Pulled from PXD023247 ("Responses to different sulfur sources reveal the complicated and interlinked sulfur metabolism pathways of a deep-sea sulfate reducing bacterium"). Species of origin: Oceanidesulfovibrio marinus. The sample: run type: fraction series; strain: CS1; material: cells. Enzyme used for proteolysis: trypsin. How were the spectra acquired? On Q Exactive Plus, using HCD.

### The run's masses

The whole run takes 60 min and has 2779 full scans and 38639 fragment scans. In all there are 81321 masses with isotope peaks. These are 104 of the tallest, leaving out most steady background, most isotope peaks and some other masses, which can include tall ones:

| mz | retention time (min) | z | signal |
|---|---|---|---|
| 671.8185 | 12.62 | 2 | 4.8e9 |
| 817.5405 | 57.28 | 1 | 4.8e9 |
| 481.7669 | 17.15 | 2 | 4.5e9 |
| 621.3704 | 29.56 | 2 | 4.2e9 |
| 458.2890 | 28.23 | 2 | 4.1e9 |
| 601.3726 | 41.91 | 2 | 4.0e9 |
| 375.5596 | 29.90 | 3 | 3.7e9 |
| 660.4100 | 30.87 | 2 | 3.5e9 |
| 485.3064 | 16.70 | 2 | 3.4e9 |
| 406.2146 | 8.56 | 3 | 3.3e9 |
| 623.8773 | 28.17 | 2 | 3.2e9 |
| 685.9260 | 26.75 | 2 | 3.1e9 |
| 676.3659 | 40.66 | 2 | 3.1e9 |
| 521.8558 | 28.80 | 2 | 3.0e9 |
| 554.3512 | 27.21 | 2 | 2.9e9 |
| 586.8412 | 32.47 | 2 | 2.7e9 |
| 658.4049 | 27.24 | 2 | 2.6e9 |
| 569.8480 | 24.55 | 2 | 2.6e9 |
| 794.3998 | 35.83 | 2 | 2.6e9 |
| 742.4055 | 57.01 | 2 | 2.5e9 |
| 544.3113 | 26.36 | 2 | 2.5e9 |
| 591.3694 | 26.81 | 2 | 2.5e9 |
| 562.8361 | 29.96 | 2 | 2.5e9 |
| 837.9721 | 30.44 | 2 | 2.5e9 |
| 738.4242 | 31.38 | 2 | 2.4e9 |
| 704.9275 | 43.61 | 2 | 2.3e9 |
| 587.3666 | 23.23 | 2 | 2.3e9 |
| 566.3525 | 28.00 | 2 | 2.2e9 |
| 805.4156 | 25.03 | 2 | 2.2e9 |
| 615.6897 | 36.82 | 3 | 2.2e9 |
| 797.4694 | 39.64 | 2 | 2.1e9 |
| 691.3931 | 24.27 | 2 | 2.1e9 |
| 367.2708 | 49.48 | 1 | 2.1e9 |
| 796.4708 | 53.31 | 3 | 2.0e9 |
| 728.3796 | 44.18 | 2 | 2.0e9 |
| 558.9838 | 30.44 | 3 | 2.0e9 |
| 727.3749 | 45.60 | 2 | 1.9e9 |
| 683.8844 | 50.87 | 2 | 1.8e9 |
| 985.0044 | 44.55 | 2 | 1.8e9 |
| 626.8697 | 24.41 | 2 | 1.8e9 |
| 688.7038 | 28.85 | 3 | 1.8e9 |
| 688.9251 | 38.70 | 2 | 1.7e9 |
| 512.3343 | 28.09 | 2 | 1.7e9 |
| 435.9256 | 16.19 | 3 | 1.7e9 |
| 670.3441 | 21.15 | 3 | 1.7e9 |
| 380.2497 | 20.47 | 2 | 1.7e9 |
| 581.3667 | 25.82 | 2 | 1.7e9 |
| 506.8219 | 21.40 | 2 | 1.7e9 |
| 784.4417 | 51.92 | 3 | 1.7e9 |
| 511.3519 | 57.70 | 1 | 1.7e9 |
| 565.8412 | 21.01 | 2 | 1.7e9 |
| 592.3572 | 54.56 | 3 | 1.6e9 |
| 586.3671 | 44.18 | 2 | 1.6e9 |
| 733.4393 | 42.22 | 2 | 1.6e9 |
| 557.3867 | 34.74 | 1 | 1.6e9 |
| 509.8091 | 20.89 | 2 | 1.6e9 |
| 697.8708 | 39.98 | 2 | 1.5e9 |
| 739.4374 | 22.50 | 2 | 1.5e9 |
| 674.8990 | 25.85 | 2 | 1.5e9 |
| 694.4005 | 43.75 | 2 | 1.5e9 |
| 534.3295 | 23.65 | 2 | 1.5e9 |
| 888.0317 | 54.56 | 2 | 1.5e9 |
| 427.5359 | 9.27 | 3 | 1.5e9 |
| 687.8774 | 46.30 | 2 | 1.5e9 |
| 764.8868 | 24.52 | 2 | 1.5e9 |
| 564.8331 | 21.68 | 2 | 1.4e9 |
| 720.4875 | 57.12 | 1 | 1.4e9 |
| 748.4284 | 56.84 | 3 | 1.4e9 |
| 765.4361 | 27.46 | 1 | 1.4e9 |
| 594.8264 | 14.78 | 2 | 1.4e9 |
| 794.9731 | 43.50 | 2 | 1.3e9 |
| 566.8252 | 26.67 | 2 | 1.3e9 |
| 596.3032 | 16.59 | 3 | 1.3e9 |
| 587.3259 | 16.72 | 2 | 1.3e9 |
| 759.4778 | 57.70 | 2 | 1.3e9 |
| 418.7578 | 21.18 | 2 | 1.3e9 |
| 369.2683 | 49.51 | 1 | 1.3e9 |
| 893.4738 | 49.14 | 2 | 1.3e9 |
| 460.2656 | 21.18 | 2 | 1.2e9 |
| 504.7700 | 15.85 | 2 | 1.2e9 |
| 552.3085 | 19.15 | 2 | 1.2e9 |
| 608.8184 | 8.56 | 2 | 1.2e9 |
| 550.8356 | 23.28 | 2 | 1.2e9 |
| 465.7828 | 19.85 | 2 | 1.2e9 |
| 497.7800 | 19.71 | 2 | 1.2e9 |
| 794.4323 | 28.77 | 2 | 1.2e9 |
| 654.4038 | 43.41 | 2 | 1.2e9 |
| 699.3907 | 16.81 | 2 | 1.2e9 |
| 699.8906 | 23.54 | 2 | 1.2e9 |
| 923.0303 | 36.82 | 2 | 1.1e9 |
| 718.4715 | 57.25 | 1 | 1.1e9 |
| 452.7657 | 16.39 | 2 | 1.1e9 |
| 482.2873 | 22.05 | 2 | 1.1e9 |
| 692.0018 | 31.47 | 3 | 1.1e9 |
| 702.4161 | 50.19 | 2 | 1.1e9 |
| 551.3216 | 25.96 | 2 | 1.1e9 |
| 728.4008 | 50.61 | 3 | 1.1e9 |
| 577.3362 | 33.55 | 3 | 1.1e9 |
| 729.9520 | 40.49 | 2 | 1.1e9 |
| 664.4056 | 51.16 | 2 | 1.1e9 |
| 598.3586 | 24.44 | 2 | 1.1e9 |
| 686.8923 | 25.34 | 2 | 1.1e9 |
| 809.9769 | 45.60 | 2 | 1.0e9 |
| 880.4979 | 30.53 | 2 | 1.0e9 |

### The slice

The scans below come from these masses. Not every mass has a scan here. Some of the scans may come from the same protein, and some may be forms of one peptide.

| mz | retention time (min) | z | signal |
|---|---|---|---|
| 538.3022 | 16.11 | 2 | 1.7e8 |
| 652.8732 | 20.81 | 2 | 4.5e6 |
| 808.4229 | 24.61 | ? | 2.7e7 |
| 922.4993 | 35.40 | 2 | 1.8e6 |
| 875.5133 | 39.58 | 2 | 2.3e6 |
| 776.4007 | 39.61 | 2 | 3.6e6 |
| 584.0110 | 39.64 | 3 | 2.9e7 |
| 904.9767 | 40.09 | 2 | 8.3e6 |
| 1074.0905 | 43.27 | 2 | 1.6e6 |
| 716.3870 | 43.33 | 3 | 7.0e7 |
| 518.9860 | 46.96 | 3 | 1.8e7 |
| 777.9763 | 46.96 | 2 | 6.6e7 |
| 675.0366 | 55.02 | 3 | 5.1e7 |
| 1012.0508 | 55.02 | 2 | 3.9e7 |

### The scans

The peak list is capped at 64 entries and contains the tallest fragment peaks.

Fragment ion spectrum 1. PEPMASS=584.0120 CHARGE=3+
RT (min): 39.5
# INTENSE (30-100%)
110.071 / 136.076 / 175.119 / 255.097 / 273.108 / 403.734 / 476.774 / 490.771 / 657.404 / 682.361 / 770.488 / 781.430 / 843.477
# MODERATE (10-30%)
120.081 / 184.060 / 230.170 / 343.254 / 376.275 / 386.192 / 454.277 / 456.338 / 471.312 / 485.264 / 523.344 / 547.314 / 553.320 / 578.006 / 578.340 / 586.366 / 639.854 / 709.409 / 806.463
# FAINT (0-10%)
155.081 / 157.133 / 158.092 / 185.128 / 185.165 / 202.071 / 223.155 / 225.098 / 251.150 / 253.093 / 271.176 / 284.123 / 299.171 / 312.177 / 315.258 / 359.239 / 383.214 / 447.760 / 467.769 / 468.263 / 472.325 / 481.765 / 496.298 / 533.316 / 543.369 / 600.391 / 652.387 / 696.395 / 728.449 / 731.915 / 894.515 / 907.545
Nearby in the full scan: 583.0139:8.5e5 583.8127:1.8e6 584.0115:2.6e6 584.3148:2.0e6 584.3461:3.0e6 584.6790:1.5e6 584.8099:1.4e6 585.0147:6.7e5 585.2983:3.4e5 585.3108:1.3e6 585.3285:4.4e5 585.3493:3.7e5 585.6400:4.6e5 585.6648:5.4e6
Assignment: (tmt)-LLSGQDHLANLALR - very strong, 99%
Source protein: Polysaccharide export outer membrane protein (E8L03_20180, A0ABX6NK97)
Fragment assignments: 110.07 H immonium | 157.13 internal LA-CO | 158.09 y(1)-NH3 | 175.12 y(1) | 185.13 internal LA | 223.16 internal HL-CO | 225.10 internal DH-CO | 230.17 intact tag | 251.15 internal HL | 253.09 internal DH | 271.18 y(2)-NH3 | 299.17 internal LAN | 315.26 a(1) | 343.25 b(1) | 359.24 y(3) | 454.28 y(8)²⁺ | 456.34 b(2) | 472.33 y(4) | 481.77 b(7)-H2O²⁺ | 490.77 b(7)²⁺ | 543.37 b(3) | 547.31 b(8)²⁺ | 578.01 prec-H2O³⁺ | 578.34 prec-NH3³⁺ | 586.37 y(5) | 600.39 b(4) | 639.85 b(10)²⁺ | 657.40 y(6) | 696.40 b(11)²⁺ | 728.45 b(5) | 731.92 b(12)²⁺ | 770.49 y(7) | 843.48 b(6) | 907.55 y(8)

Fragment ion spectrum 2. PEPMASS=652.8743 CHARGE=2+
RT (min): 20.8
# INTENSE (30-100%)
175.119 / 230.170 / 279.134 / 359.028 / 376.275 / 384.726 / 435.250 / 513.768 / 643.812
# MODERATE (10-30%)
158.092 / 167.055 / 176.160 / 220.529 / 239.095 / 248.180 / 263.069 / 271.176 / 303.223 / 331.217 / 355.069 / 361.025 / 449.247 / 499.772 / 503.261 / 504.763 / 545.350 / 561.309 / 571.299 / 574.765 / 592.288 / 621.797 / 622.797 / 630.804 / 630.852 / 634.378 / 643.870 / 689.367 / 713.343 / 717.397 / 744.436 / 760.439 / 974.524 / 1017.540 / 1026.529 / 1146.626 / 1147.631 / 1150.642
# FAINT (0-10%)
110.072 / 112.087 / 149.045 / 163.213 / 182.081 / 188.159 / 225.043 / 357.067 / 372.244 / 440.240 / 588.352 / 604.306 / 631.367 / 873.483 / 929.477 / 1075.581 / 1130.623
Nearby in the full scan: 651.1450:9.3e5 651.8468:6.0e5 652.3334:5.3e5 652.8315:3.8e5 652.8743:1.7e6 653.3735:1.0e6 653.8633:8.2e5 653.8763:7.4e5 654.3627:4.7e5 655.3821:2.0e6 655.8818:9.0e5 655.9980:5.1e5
Assignment: (tmt)-TTEQIGSAIR - very strong, 99%
Source protein: Polysaccharide export outer membrane protein (E8L03_20180, A0ABX6NK97)
Fragment assignments: 112.09 R-NH3 immonium | 158.09 y(1)-NH3 | 175.12 y(1) | 230.17 intact tag | 271.18 y(2)-NH3 | 303.22 a(1) | 331.22 b(1) | 561.31 b(3) | 643.87 prec-H2O²⁺ | 689.37 b(4) | 744.44 y(7) | 873.48 y(8) | 929.48 b(7)-NH3 | 974.52 y(9) | 1017.54 b(8) | 1130.62 b(9)

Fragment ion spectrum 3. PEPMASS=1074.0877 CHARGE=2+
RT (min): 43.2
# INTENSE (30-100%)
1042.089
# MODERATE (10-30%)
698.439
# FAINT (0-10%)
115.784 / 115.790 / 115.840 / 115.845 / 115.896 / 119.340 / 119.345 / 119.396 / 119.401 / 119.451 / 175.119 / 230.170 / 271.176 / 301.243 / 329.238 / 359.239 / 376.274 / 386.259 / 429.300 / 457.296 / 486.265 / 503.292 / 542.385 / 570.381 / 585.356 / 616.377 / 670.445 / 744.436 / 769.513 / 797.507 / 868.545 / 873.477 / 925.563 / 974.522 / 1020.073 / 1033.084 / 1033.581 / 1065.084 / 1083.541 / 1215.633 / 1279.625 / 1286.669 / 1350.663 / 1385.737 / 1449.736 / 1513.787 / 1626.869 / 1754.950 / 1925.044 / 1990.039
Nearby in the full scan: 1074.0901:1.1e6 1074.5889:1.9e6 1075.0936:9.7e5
Against scan 2, this peptide measures about 842.43 Da heavier. The peaks in common include that scan's y(1), y(7), y(8) and y(9).
Assignment: (tmt)-VGALQVAGM(ox)TTEQIGSAIR - very strong, 99%
Source protein: Polysaccharide export outer membrane protein (E8L03_20180, A0ABX6NK97)
Fragment assignments: 175.12 y(1) | 230.17 intact tag | 271.18 y(2)-NH3 | 301.24 a(1) | 329.24 b(1) | 359.24 y(3) | 386.26 b(2) | 429.30 a(3) | 457.30 b(3) | 486.27 y(5)-NH3 | 503.29 y(5) | 542.39 a(4) | 570.38 b(4) | 616.38 y(6) | 670.45 a(5) | 698.44 b(5) | 744.44 y(7) | 769.51 a(6) | 797.51 b(6) | 868.55 b(7) | 873.48 y(8) | 925.56 b(8) | 974.52 y(9) | 1042.09 prec-CH4SO²⁺ | 1065.08 prec-H2O²⁺ | 1215.63 y(12)-CH4SO | 1279.63 y(12) | 1286.67 y(13)-CH4SO | 1350.66 y(13) | 1385.74 b(12)-H2O | 1449.74 y(14) | 1513.79 b(13)-H2O | 1626.87 b(14)-H2O

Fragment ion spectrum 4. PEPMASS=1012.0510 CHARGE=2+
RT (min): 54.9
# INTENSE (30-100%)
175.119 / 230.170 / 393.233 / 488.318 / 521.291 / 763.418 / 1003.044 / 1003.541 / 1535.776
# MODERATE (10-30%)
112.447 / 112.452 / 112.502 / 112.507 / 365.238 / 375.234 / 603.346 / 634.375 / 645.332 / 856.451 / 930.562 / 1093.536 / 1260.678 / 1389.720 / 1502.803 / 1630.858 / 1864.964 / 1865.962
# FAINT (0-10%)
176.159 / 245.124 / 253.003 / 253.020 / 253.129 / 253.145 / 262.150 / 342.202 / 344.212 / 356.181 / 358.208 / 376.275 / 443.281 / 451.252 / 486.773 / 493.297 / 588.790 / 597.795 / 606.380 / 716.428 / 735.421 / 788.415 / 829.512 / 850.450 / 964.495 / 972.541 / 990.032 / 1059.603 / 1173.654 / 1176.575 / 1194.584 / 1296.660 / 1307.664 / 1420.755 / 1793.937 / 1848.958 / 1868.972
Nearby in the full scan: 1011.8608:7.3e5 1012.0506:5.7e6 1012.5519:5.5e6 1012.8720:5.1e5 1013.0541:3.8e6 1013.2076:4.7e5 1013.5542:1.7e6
Assignment: (tmt)-YQLESNETLLDILSR - very strong, 99%
Source protein: Polysaccharide export outer membrane protein (E8L03_20180, A0ABX6NK97)
Fragment assignments: 175.12 y(1) | 230.17 intact tag | 245.12 y(2)-NH3 | 262.15 y(2) | 342.20 internal LLD | 358.21 y(3)-NH3 | 365.24 a(1) | 375.23 y(3) | 393.23 b(1) | 488.32 y(4) | 493.30 a(2) | 521.29 b(2) | 603.35 y(5) | 606.38 a(3) | 634.38 b(3) | 716.43 y(6) | 735.42 a(4) | 763.42 b(4) | 829.51 y(7) | 850.45 b(5) | 930.56 y(8) | 964.50 b(6) | 1003.04 prec-H2O²⁺ | 1003.54 prec-NH3²⁺ | 1059.60 y(9) | 1093.54 b(7) | 1173.65 y(10) | 1176.58 b(8)-H2O | 1194.58 b(8) | 1260.68 y(11) | 1307.66 b(9) | 1389.72 y(12) | 1420.76 b(10) | 1502.80 y(13) | 1535.78 b(11) | 1630.86 y(14)

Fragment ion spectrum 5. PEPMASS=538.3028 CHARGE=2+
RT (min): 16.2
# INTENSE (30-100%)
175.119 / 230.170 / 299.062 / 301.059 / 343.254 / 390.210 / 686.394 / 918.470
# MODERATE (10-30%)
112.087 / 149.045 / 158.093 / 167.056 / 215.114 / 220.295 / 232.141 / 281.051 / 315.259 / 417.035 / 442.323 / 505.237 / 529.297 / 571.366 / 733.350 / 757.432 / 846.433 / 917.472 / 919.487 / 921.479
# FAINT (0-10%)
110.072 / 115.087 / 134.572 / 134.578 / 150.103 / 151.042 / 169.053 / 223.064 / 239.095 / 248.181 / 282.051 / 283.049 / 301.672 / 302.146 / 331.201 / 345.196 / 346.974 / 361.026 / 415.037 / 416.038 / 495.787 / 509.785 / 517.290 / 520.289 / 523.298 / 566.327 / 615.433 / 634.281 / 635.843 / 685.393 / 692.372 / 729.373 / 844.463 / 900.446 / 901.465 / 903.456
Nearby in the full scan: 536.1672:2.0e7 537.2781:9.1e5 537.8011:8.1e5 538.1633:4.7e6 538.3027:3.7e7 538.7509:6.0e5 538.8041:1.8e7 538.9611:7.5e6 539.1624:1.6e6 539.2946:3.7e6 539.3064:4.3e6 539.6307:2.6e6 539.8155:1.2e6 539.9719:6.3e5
Assignment: (tmt)-IVEDASGR - very strong, 99%
Source protein: Polysaccharide export outer membrane protein (E8L03_20180, A0ABX6NK97)
Fragment assignments: 112.09 R-NH3 immonium | 158.09 y(1)-NH3 | 175.12 y(1) | 215.11 y(2)-NH3 | 230.17 intact tag | 232.14 y(2) | 302.15 y(3)-NH3 | 315.26 a(1) | 343.25 b(1) | 390.21 y(4) | 442.32 b(2) | 505.24 y(5) | 529.30 prec-H2O²⁺ | 571.37 b(3) | 634.28 y(6) | 686.39 b(4) | 733.35 y(7) | 757.43 b(5) | 844.46 b(6)

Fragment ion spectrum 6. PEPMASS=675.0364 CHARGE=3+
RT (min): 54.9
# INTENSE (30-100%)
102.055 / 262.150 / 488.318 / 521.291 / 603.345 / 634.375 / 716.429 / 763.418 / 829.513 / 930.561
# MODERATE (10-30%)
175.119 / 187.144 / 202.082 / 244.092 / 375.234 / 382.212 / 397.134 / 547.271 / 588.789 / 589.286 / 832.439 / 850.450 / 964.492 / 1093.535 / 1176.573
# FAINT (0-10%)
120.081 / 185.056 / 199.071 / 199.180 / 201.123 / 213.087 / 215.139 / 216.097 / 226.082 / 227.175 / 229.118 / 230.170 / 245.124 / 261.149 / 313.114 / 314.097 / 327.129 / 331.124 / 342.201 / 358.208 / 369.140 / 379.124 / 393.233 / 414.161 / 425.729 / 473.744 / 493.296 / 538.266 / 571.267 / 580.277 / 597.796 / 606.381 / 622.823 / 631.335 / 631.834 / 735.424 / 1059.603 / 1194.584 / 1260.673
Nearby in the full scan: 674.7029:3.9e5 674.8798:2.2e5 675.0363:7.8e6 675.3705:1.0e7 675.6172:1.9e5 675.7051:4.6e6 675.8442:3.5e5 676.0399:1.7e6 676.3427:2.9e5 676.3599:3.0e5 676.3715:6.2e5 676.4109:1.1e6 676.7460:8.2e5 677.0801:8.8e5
The same neutral mass as scan 4, in a different charge state and at about the same time. Recurring here: scan 4's y(3), y(4), y(5), y(6), y(7), y(8), y(9) and y(11).
Assignment: (tmt)-YQLESNETLLDILSR - very strong, 99%
Source protein: Polysaccharide export outer membrane protein (E8L03_20180, A0ABX6NK97)
Fragment assignments: 102.06 E immonium | 175.12 y(1) | 187.14 internal TL-CO | 199.18 internal LL-CO | 201.12 internal LS | 202.08 internal SN | 215.14 internal TL | 216.10 internal NE-CO | 226.08 internal NE-H2O | 227.18 internal LL | 229.12 internal LD | 230.17 intact tag | 244.09 internal NE | 245.12 y(2)-NH3 | 262.15 y(2) | 313.11 internal ESN-H2O | 331.12 internal ESN | 342.20 internal LLD | 358.21 y(3)-NH3 | 375.23 y(3) | 393.23 b(1) | 488.32 y(4) | 493.30 a(2) | 521.29 b(2) | 603.35 y(5) | 606.38 a(3) | 634.38 b(3) | 716.43 y(6) | 735.42 a(4) | 763.42 b(4) | 829.51 y(7) | 832.44 b(5)-H2O | 850.45 b(5) | 930.56 y(8) | 964.49 b(6) | 1059.60 y(9) | 1093.54 b(7) | 1176.57 b(8)-H2O | 1194.58 b(8) | 1260.67 y(11)

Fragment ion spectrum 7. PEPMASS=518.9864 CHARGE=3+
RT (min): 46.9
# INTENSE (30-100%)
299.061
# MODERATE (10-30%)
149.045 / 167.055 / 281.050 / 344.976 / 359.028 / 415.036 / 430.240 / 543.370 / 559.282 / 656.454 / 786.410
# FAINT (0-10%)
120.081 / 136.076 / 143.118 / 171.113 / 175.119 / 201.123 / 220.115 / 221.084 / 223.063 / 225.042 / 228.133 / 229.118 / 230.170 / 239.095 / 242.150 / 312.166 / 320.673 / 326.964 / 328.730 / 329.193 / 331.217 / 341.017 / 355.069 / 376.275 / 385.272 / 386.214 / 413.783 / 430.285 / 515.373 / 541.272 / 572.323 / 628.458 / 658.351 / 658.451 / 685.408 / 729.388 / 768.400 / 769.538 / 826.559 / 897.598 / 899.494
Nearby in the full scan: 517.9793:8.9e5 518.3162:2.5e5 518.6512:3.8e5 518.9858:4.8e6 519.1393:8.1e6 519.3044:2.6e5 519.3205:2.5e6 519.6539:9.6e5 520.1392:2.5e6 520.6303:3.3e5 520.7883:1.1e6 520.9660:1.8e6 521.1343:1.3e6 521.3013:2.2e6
Assignment: (tmt)-TVLILGAVETPGR - very strong, 99%
Source protein: Polysaccharide export outer membrane protein (E8L03_20180, A0ABX6NK97)
Fragment assignments: 175.12 y(1) | 228.13 internal GAV | 230.17 intact tag | 242.15 internal LGA | 312.17 y(3)-NH3 | 320.67 y(6)-H2O²⁺ | 329.19 y(3) | 331.22 b(1) | 430.24 y(4) | 430.29 b(2) | 515.37 a(3) | 541.27 y(5)-H2O | 543.37 b(3) | 559.28 y(5) | 628.46 a(4) | 656.45 b(4) | 658.35 y(6) | 729.39 y(7) | 768.40 y(8)-H2O | 769.54 b(5) | 786.41 y(8) | 826.56 b(6) | 897.60 b(7) | 899.49 y(9)

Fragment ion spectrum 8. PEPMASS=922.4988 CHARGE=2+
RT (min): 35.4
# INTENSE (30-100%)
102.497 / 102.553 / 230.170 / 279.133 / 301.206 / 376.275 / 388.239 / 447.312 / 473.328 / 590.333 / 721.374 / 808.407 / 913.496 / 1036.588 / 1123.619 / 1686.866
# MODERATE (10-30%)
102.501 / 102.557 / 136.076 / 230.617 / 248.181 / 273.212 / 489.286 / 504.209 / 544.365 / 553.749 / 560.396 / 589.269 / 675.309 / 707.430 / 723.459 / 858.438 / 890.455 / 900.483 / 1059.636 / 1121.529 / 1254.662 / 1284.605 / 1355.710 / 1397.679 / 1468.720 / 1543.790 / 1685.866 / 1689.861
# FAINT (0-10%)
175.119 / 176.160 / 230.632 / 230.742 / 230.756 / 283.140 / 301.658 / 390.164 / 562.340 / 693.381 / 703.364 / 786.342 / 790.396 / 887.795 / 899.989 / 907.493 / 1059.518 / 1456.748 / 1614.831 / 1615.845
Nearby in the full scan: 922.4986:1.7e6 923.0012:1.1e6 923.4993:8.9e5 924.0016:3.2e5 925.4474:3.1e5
Assignment: (tmt)-ASTTMSPSEYLAK(tmt) - very strong, 99%
Source protein: Polysaccharide export outer membrane protein (E8L03_20180, A0ABX6NK97)
Fragment assignments: 136.08 Y immonium | 230.17 intact tag | 273.21 a(1) | 301.21 b(1) | 376.28 y(1) | 388.24 b(2) | 447.31 y(2) | 489.29 b(3) | 560.40 y(3) | 562.34 a(4) | 590.33 b(4) | 693.38 a(5) | 703.36 b(5)-H2O | 721.37 b(5) | 723.46 y(4) | 790.40 b(6)-H2O | 808.41 b(6) | 913.50 prec-H2O²⁺ | 1036.59 y(7) | 1121.53 b(9) | 1123.62 y(8) | 1254.66 y(9) | 1284.61 b(10) | 1355.71 y(10) | 1397.68 b(11) | 1456.75 y(11) | 1468.72 b(12) | 1543.79 y(12)

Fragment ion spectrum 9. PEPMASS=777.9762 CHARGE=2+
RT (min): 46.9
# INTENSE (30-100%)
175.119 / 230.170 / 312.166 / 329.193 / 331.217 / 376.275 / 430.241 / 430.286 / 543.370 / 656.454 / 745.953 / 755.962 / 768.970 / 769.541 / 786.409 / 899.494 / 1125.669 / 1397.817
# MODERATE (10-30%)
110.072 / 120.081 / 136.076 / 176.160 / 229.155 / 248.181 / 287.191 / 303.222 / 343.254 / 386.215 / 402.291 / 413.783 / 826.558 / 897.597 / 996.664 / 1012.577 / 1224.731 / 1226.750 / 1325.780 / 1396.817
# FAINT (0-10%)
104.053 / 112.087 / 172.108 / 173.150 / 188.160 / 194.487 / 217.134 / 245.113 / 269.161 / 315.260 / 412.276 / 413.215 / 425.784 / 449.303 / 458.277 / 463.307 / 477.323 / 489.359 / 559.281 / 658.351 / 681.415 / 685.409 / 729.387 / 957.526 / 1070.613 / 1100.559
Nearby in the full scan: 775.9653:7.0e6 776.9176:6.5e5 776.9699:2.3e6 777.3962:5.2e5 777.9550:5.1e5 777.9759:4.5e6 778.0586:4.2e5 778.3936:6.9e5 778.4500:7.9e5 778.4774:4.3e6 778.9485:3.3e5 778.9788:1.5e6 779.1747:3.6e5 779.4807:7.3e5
The same neutral mass as scan 7, in a different charge state and at about the same time. The peaks in common include scan 7's y(1), y(3), y(4), y(5), y(6), y(7), y(8) and y(9).
Assignment: (tmt)-TVLILGAVETPGR - very strong, 99%
Source protein: Polysaccharide export outer membrane protein (E8L03_20180, A0ABX6NK97)
Fragment assignments: 112.09 R-NH3 immonium | 175.12 y(1) | 230.17 intact tag | 303.22 a(1) | 312.17 y(3)-NH3 | 329.19 y(3) | 331.22 b(1) | 402.29 a(2) | 412.28 b(2)-H2O | 413.22 y(4)-NH3 | 430.24 y(4) | 430.29 b(2) | 543.37 b(3) | 559.28 y(5) | 656.45 b(4) | 658.35 y(6) | 729.39 y(7) | 768.97 prec-H2O²⁺ | 769.54 b(5) | 786.41 y(8) | 826.56 b(6) | 897.60 b(7) | 899.49 y(9) | 996.66 b(8) | 1012.58 y(10) | 1125.67 y(11) | 1224.73 y(12) | 1226.75 b(10)

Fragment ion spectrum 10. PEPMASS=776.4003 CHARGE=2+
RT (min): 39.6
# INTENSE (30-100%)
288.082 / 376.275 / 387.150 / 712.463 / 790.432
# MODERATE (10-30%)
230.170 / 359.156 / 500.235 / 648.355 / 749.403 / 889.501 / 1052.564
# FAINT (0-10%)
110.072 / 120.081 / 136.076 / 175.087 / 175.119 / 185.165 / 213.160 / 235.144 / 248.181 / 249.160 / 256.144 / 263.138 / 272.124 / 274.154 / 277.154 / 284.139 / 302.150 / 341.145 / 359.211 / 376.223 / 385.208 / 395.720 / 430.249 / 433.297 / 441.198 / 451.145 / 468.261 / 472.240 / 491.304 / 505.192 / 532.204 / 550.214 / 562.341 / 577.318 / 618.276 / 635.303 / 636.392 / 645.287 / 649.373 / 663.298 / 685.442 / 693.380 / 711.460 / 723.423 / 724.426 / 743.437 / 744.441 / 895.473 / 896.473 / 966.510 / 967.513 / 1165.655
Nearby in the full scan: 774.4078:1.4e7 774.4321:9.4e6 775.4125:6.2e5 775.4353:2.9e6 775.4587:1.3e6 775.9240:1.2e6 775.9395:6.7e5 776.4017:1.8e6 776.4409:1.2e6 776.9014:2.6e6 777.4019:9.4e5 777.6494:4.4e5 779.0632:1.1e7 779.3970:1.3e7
Assignment: DGDVIYVPMADK(tmt) - very strong, 99%
Source protein: Polysaccharide export outer membrane protein (E8L03_20180, A0ABX6NK97)
Fragment assignments: 136.08 Y immonium | 185.17 internal VI-CO | 213.16 internal VI | 230.17 intact tag | 235.14 internal YV-CO | 249.16 internal IY-CO | 263.14 internal YV | 272.12 internal GDV | 277.15 internal IY | 288.08 b(3) | 359.16 a(4) | 376.22 internal VIY | 376.28 y(1) | 385.21 internal GDVI | 387.15 b(4) | 472.24 a(5) | 491.30 y(2) | 500.24 b(5) | 562.34 y(3) | 635.30 a(6) | 645.29 b(6)-H2O | 663.30 b(6) | 693.38 y(4) | 790.43 y(5) | 889.50 y(6) | 1052.56 y(7) | 1165.66 y(8)

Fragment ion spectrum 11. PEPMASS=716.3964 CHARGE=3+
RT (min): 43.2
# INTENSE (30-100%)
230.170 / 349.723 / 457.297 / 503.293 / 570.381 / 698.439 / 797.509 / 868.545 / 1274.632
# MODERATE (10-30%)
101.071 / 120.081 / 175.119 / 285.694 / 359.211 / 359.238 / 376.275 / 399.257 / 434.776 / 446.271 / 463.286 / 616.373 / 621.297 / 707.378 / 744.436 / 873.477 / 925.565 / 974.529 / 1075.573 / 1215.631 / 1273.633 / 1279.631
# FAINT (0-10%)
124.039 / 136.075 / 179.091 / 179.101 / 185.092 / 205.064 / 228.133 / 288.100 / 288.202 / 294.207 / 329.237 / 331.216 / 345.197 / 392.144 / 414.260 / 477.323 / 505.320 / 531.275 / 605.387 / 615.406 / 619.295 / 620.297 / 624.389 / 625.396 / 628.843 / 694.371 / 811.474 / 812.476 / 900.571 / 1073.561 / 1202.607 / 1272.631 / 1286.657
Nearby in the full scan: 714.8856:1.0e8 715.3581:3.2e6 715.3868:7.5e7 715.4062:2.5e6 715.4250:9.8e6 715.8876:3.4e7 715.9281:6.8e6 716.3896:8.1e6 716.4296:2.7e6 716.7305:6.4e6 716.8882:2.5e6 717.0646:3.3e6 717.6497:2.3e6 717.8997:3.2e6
Same neutral mass as scan 3, at another charge and at about the same time. Recurring here: that scan's y(1), y(3), y(5), y(6), y(7), y(8), y(9) and y(12).
Assignment: (tmt)-VGALQVAGM(ox)TTEQIGSAIR - very strong, 99%
Source protein: Polysaccharide export outer membrane protein (E8L03_20180, A0ABX6NK97)
Fragment assignments: 101.07 Q immonium | 175.12 y(1) | 205.06 internal GM(ox) | 228.13 internal QV | 230.17 intact tag | 288.20 y(2) | 329.24 b(1) | 359.24 y(3) | 446.27 y(4) | 457.30 b(3) | 503.29 y(5) | 570.38 b(4) | 616.37 y(6) | 698.44 b(5) | 744.44 y(7) | 797.51 b(6) | 868.55 b(7) | 873.48 y(8) | 925.57 b(8) | 974.53 y(9) | 1075.57 y(10) | 1215.63 y(12)-CH4SO | 1279.63 y(12)

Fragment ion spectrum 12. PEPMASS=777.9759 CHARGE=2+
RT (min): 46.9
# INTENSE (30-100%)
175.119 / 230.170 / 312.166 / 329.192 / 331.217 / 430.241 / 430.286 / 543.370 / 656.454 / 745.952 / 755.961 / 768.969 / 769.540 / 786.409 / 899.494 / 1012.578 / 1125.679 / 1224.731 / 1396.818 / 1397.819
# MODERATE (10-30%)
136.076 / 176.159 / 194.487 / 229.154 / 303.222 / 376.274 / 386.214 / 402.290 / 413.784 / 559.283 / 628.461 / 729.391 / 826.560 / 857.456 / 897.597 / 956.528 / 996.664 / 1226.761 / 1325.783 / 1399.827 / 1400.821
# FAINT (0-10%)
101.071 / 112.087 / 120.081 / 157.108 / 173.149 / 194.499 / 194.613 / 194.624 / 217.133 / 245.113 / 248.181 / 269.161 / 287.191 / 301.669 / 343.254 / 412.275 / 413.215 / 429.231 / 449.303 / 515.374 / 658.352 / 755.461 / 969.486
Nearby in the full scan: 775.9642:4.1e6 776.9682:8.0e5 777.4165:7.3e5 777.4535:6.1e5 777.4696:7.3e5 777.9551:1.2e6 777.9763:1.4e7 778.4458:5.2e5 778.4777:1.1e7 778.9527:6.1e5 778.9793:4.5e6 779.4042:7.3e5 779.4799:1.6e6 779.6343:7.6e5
The same neutral mass as scan 7, in a different charge state and at about the same time. The peaks in common include scan 7's y(1), y(3), y(4), y(5), y(6), y(7), y(8) and y(9).
Assignment: (tmt)-TVLILGAVETPGR - very strong, 99%
Source protein: Polysaccharide export outer membrane protein (E8L03_20180, A0ABX6NK97)
Fragment assignments: 112.09 R-NH3 immonium | 157.11 y(1)-H2O | 175.12 y(1) | 230.17 intact tag | 303.22 a(1) | 312.17 y(3)-NH3 | 329.19 y(3) | 331.22 b(1) | 402.29 a(2) | 412.28 b(2)-H2O | 413.22 y(4)-NH3 | 430.24 y(4) | 430.29 b(2) | 515.37 a(3) | 543.37 b(3) | 559.28 y(5) | 628.46 a(4) | 656.45 b(4) | 658.35 y(6) | 729.39 y(7) | 768.97 prec-H2O²⁺ | 769.54 b(5) | 786.41 y(8) | 826.56 b(6) | 897.60 b(7) | 899.49 y(9) | 996.66 b(8) | 1012.58 y(10) | 1224.73 y(12) | 1226.76 b(10)

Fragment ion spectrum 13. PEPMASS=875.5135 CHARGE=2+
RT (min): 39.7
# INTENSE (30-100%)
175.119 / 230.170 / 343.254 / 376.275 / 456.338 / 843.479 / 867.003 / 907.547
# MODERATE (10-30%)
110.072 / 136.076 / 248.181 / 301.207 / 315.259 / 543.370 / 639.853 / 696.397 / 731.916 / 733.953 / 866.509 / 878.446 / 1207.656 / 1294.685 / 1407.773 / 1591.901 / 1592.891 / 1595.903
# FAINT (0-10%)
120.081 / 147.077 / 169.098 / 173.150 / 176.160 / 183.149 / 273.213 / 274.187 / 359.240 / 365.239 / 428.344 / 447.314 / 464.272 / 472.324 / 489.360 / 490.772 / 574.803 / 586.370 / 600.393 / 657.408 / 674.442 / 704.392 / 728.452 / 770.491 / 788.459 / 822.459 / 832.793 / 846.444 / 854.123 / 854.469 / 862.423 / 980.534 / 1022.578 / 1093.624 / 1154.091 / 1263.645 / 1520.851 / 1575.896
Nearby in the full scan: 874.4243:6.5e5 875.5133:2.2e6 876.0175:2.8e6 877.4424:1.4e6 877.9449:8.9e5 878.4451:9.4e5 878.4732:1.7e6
The same neutral mass as scan 1, in a different charge state and at about the same time. Recurring here: scan 1's b(12)²⁺, y(1), y(3), y(4), y(5), y(6), y(7) and y(8).
Assignment: (tmt)-LLSGQDHLANLALR - very strong, 99%
Source protein: Polysaccharide export outer membrane protein (E8L03_20180, A0ABX6NK97)
Fragment assignments: 110.07 H immonium | 175.12 y(1) | 230.17 intact tag | 315.26 a(1) | 343.25 b(1) | 359.24 y(3) | 428.34 a(2) | 456.34 b(2) | 472.32 y(4) | 490.77 b(7)²⁺ | 543.37 b(3) | 586.37 y(5) | 600.39 b(4) | 639.85 b(10)²⁺ | 657.41 y(6) | 696.40 b(11)²⁺ | 704.39 y(13)²⁺ | 728.45 b(5) | 731.92 b(12)²⁺ | 770.49 y(7) | 788.46 b(13)²⁺ | 843.48 b(6) | 866.51 prec-H2O²⁺ | 867.00 prec-NH3²⁺ | 907.55 y(8) | 980.53 b(7) | 1022.58 y(9) | 1093.62 b(8) | 1207.66 y(11) | 1294.69 y(12) | 1407.77 y(13) | 1575.90 b(13)

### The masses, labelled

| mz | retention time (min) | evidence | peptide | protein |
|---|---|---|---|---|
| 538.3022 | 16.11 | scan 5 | (tmt)-IVEDASGR | Polysaccharide export outer membrane protein (A0ABX6NK97) |
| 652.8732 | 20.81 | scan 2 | (tmt)-TTEQIGSAIR | Polysaccharide export outer membrane protein (A0ABX6NK97) |
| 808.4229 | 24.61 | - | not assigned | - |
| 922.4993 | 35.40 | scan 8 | (tmt)-ASTTMSPSEYLAK(tmt) | Polysaccharide export outer membrane protein (A0ABX6NK97) |
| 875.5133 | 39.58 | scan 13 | (tmt)-LLSGQDHLANLALR | Polysaccharide export outer membrane protein (A0ABX6NK97) |
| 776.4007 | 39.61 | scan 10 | DGDVIYVPMADK(tmt) | Polysaccharide export outer membrane protein (A0ABX6NK97) |
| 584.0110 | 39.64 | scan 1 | (tmt)-LLSGQDHLANLALR | Polysaccharide export outer membrane protein (A0ABX6NK97) |
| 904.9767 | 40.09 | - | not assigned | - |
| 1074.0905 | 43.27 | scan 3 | (tmt)-VGALQVAGM(ox)TTEQIGSAIR | Polysaccharide export outer membrane protein (A0ABX6NK97) |
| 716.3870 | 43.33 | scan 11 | (tmt)-VGALQVAGM(ox)TTEQIGSAIR | Polysaccharide export outer membrane protein (A0ABX6NK97) |
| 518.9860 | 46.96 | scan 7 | (tmt)-TVLILGAVETPGR | Polysaccharide export outer membrane protein (A0ABX6NK97) |
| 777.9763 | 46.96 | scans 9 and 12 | (tmt)-TVLILGAVETPGR | Polysaccharide export outer membrane protein (A0ABX6NK97) |
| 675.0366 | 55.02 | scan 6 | (tmt)-YQLESNETLLDILSR | Polysaccharide export outer membrane protein (A0ABX6NK97) |
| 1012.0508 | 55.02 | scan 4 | (tmt)-YQLESNETLLDILSR | Polysaccharide export outer membrane protein (A0ABX6NK97) |

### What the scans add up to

- Scans 1, 2, 3, 4, 5, 6, 7, 8, 9, 10, 11, 12 and 13: 8 peptides of Polysaccharide export outer membrane protein (E8L03_20180, A0ABX6NK97). These scans cover residues 83-95, 141-159, 184-211, 231-238 and 251-276 of its 360 residues.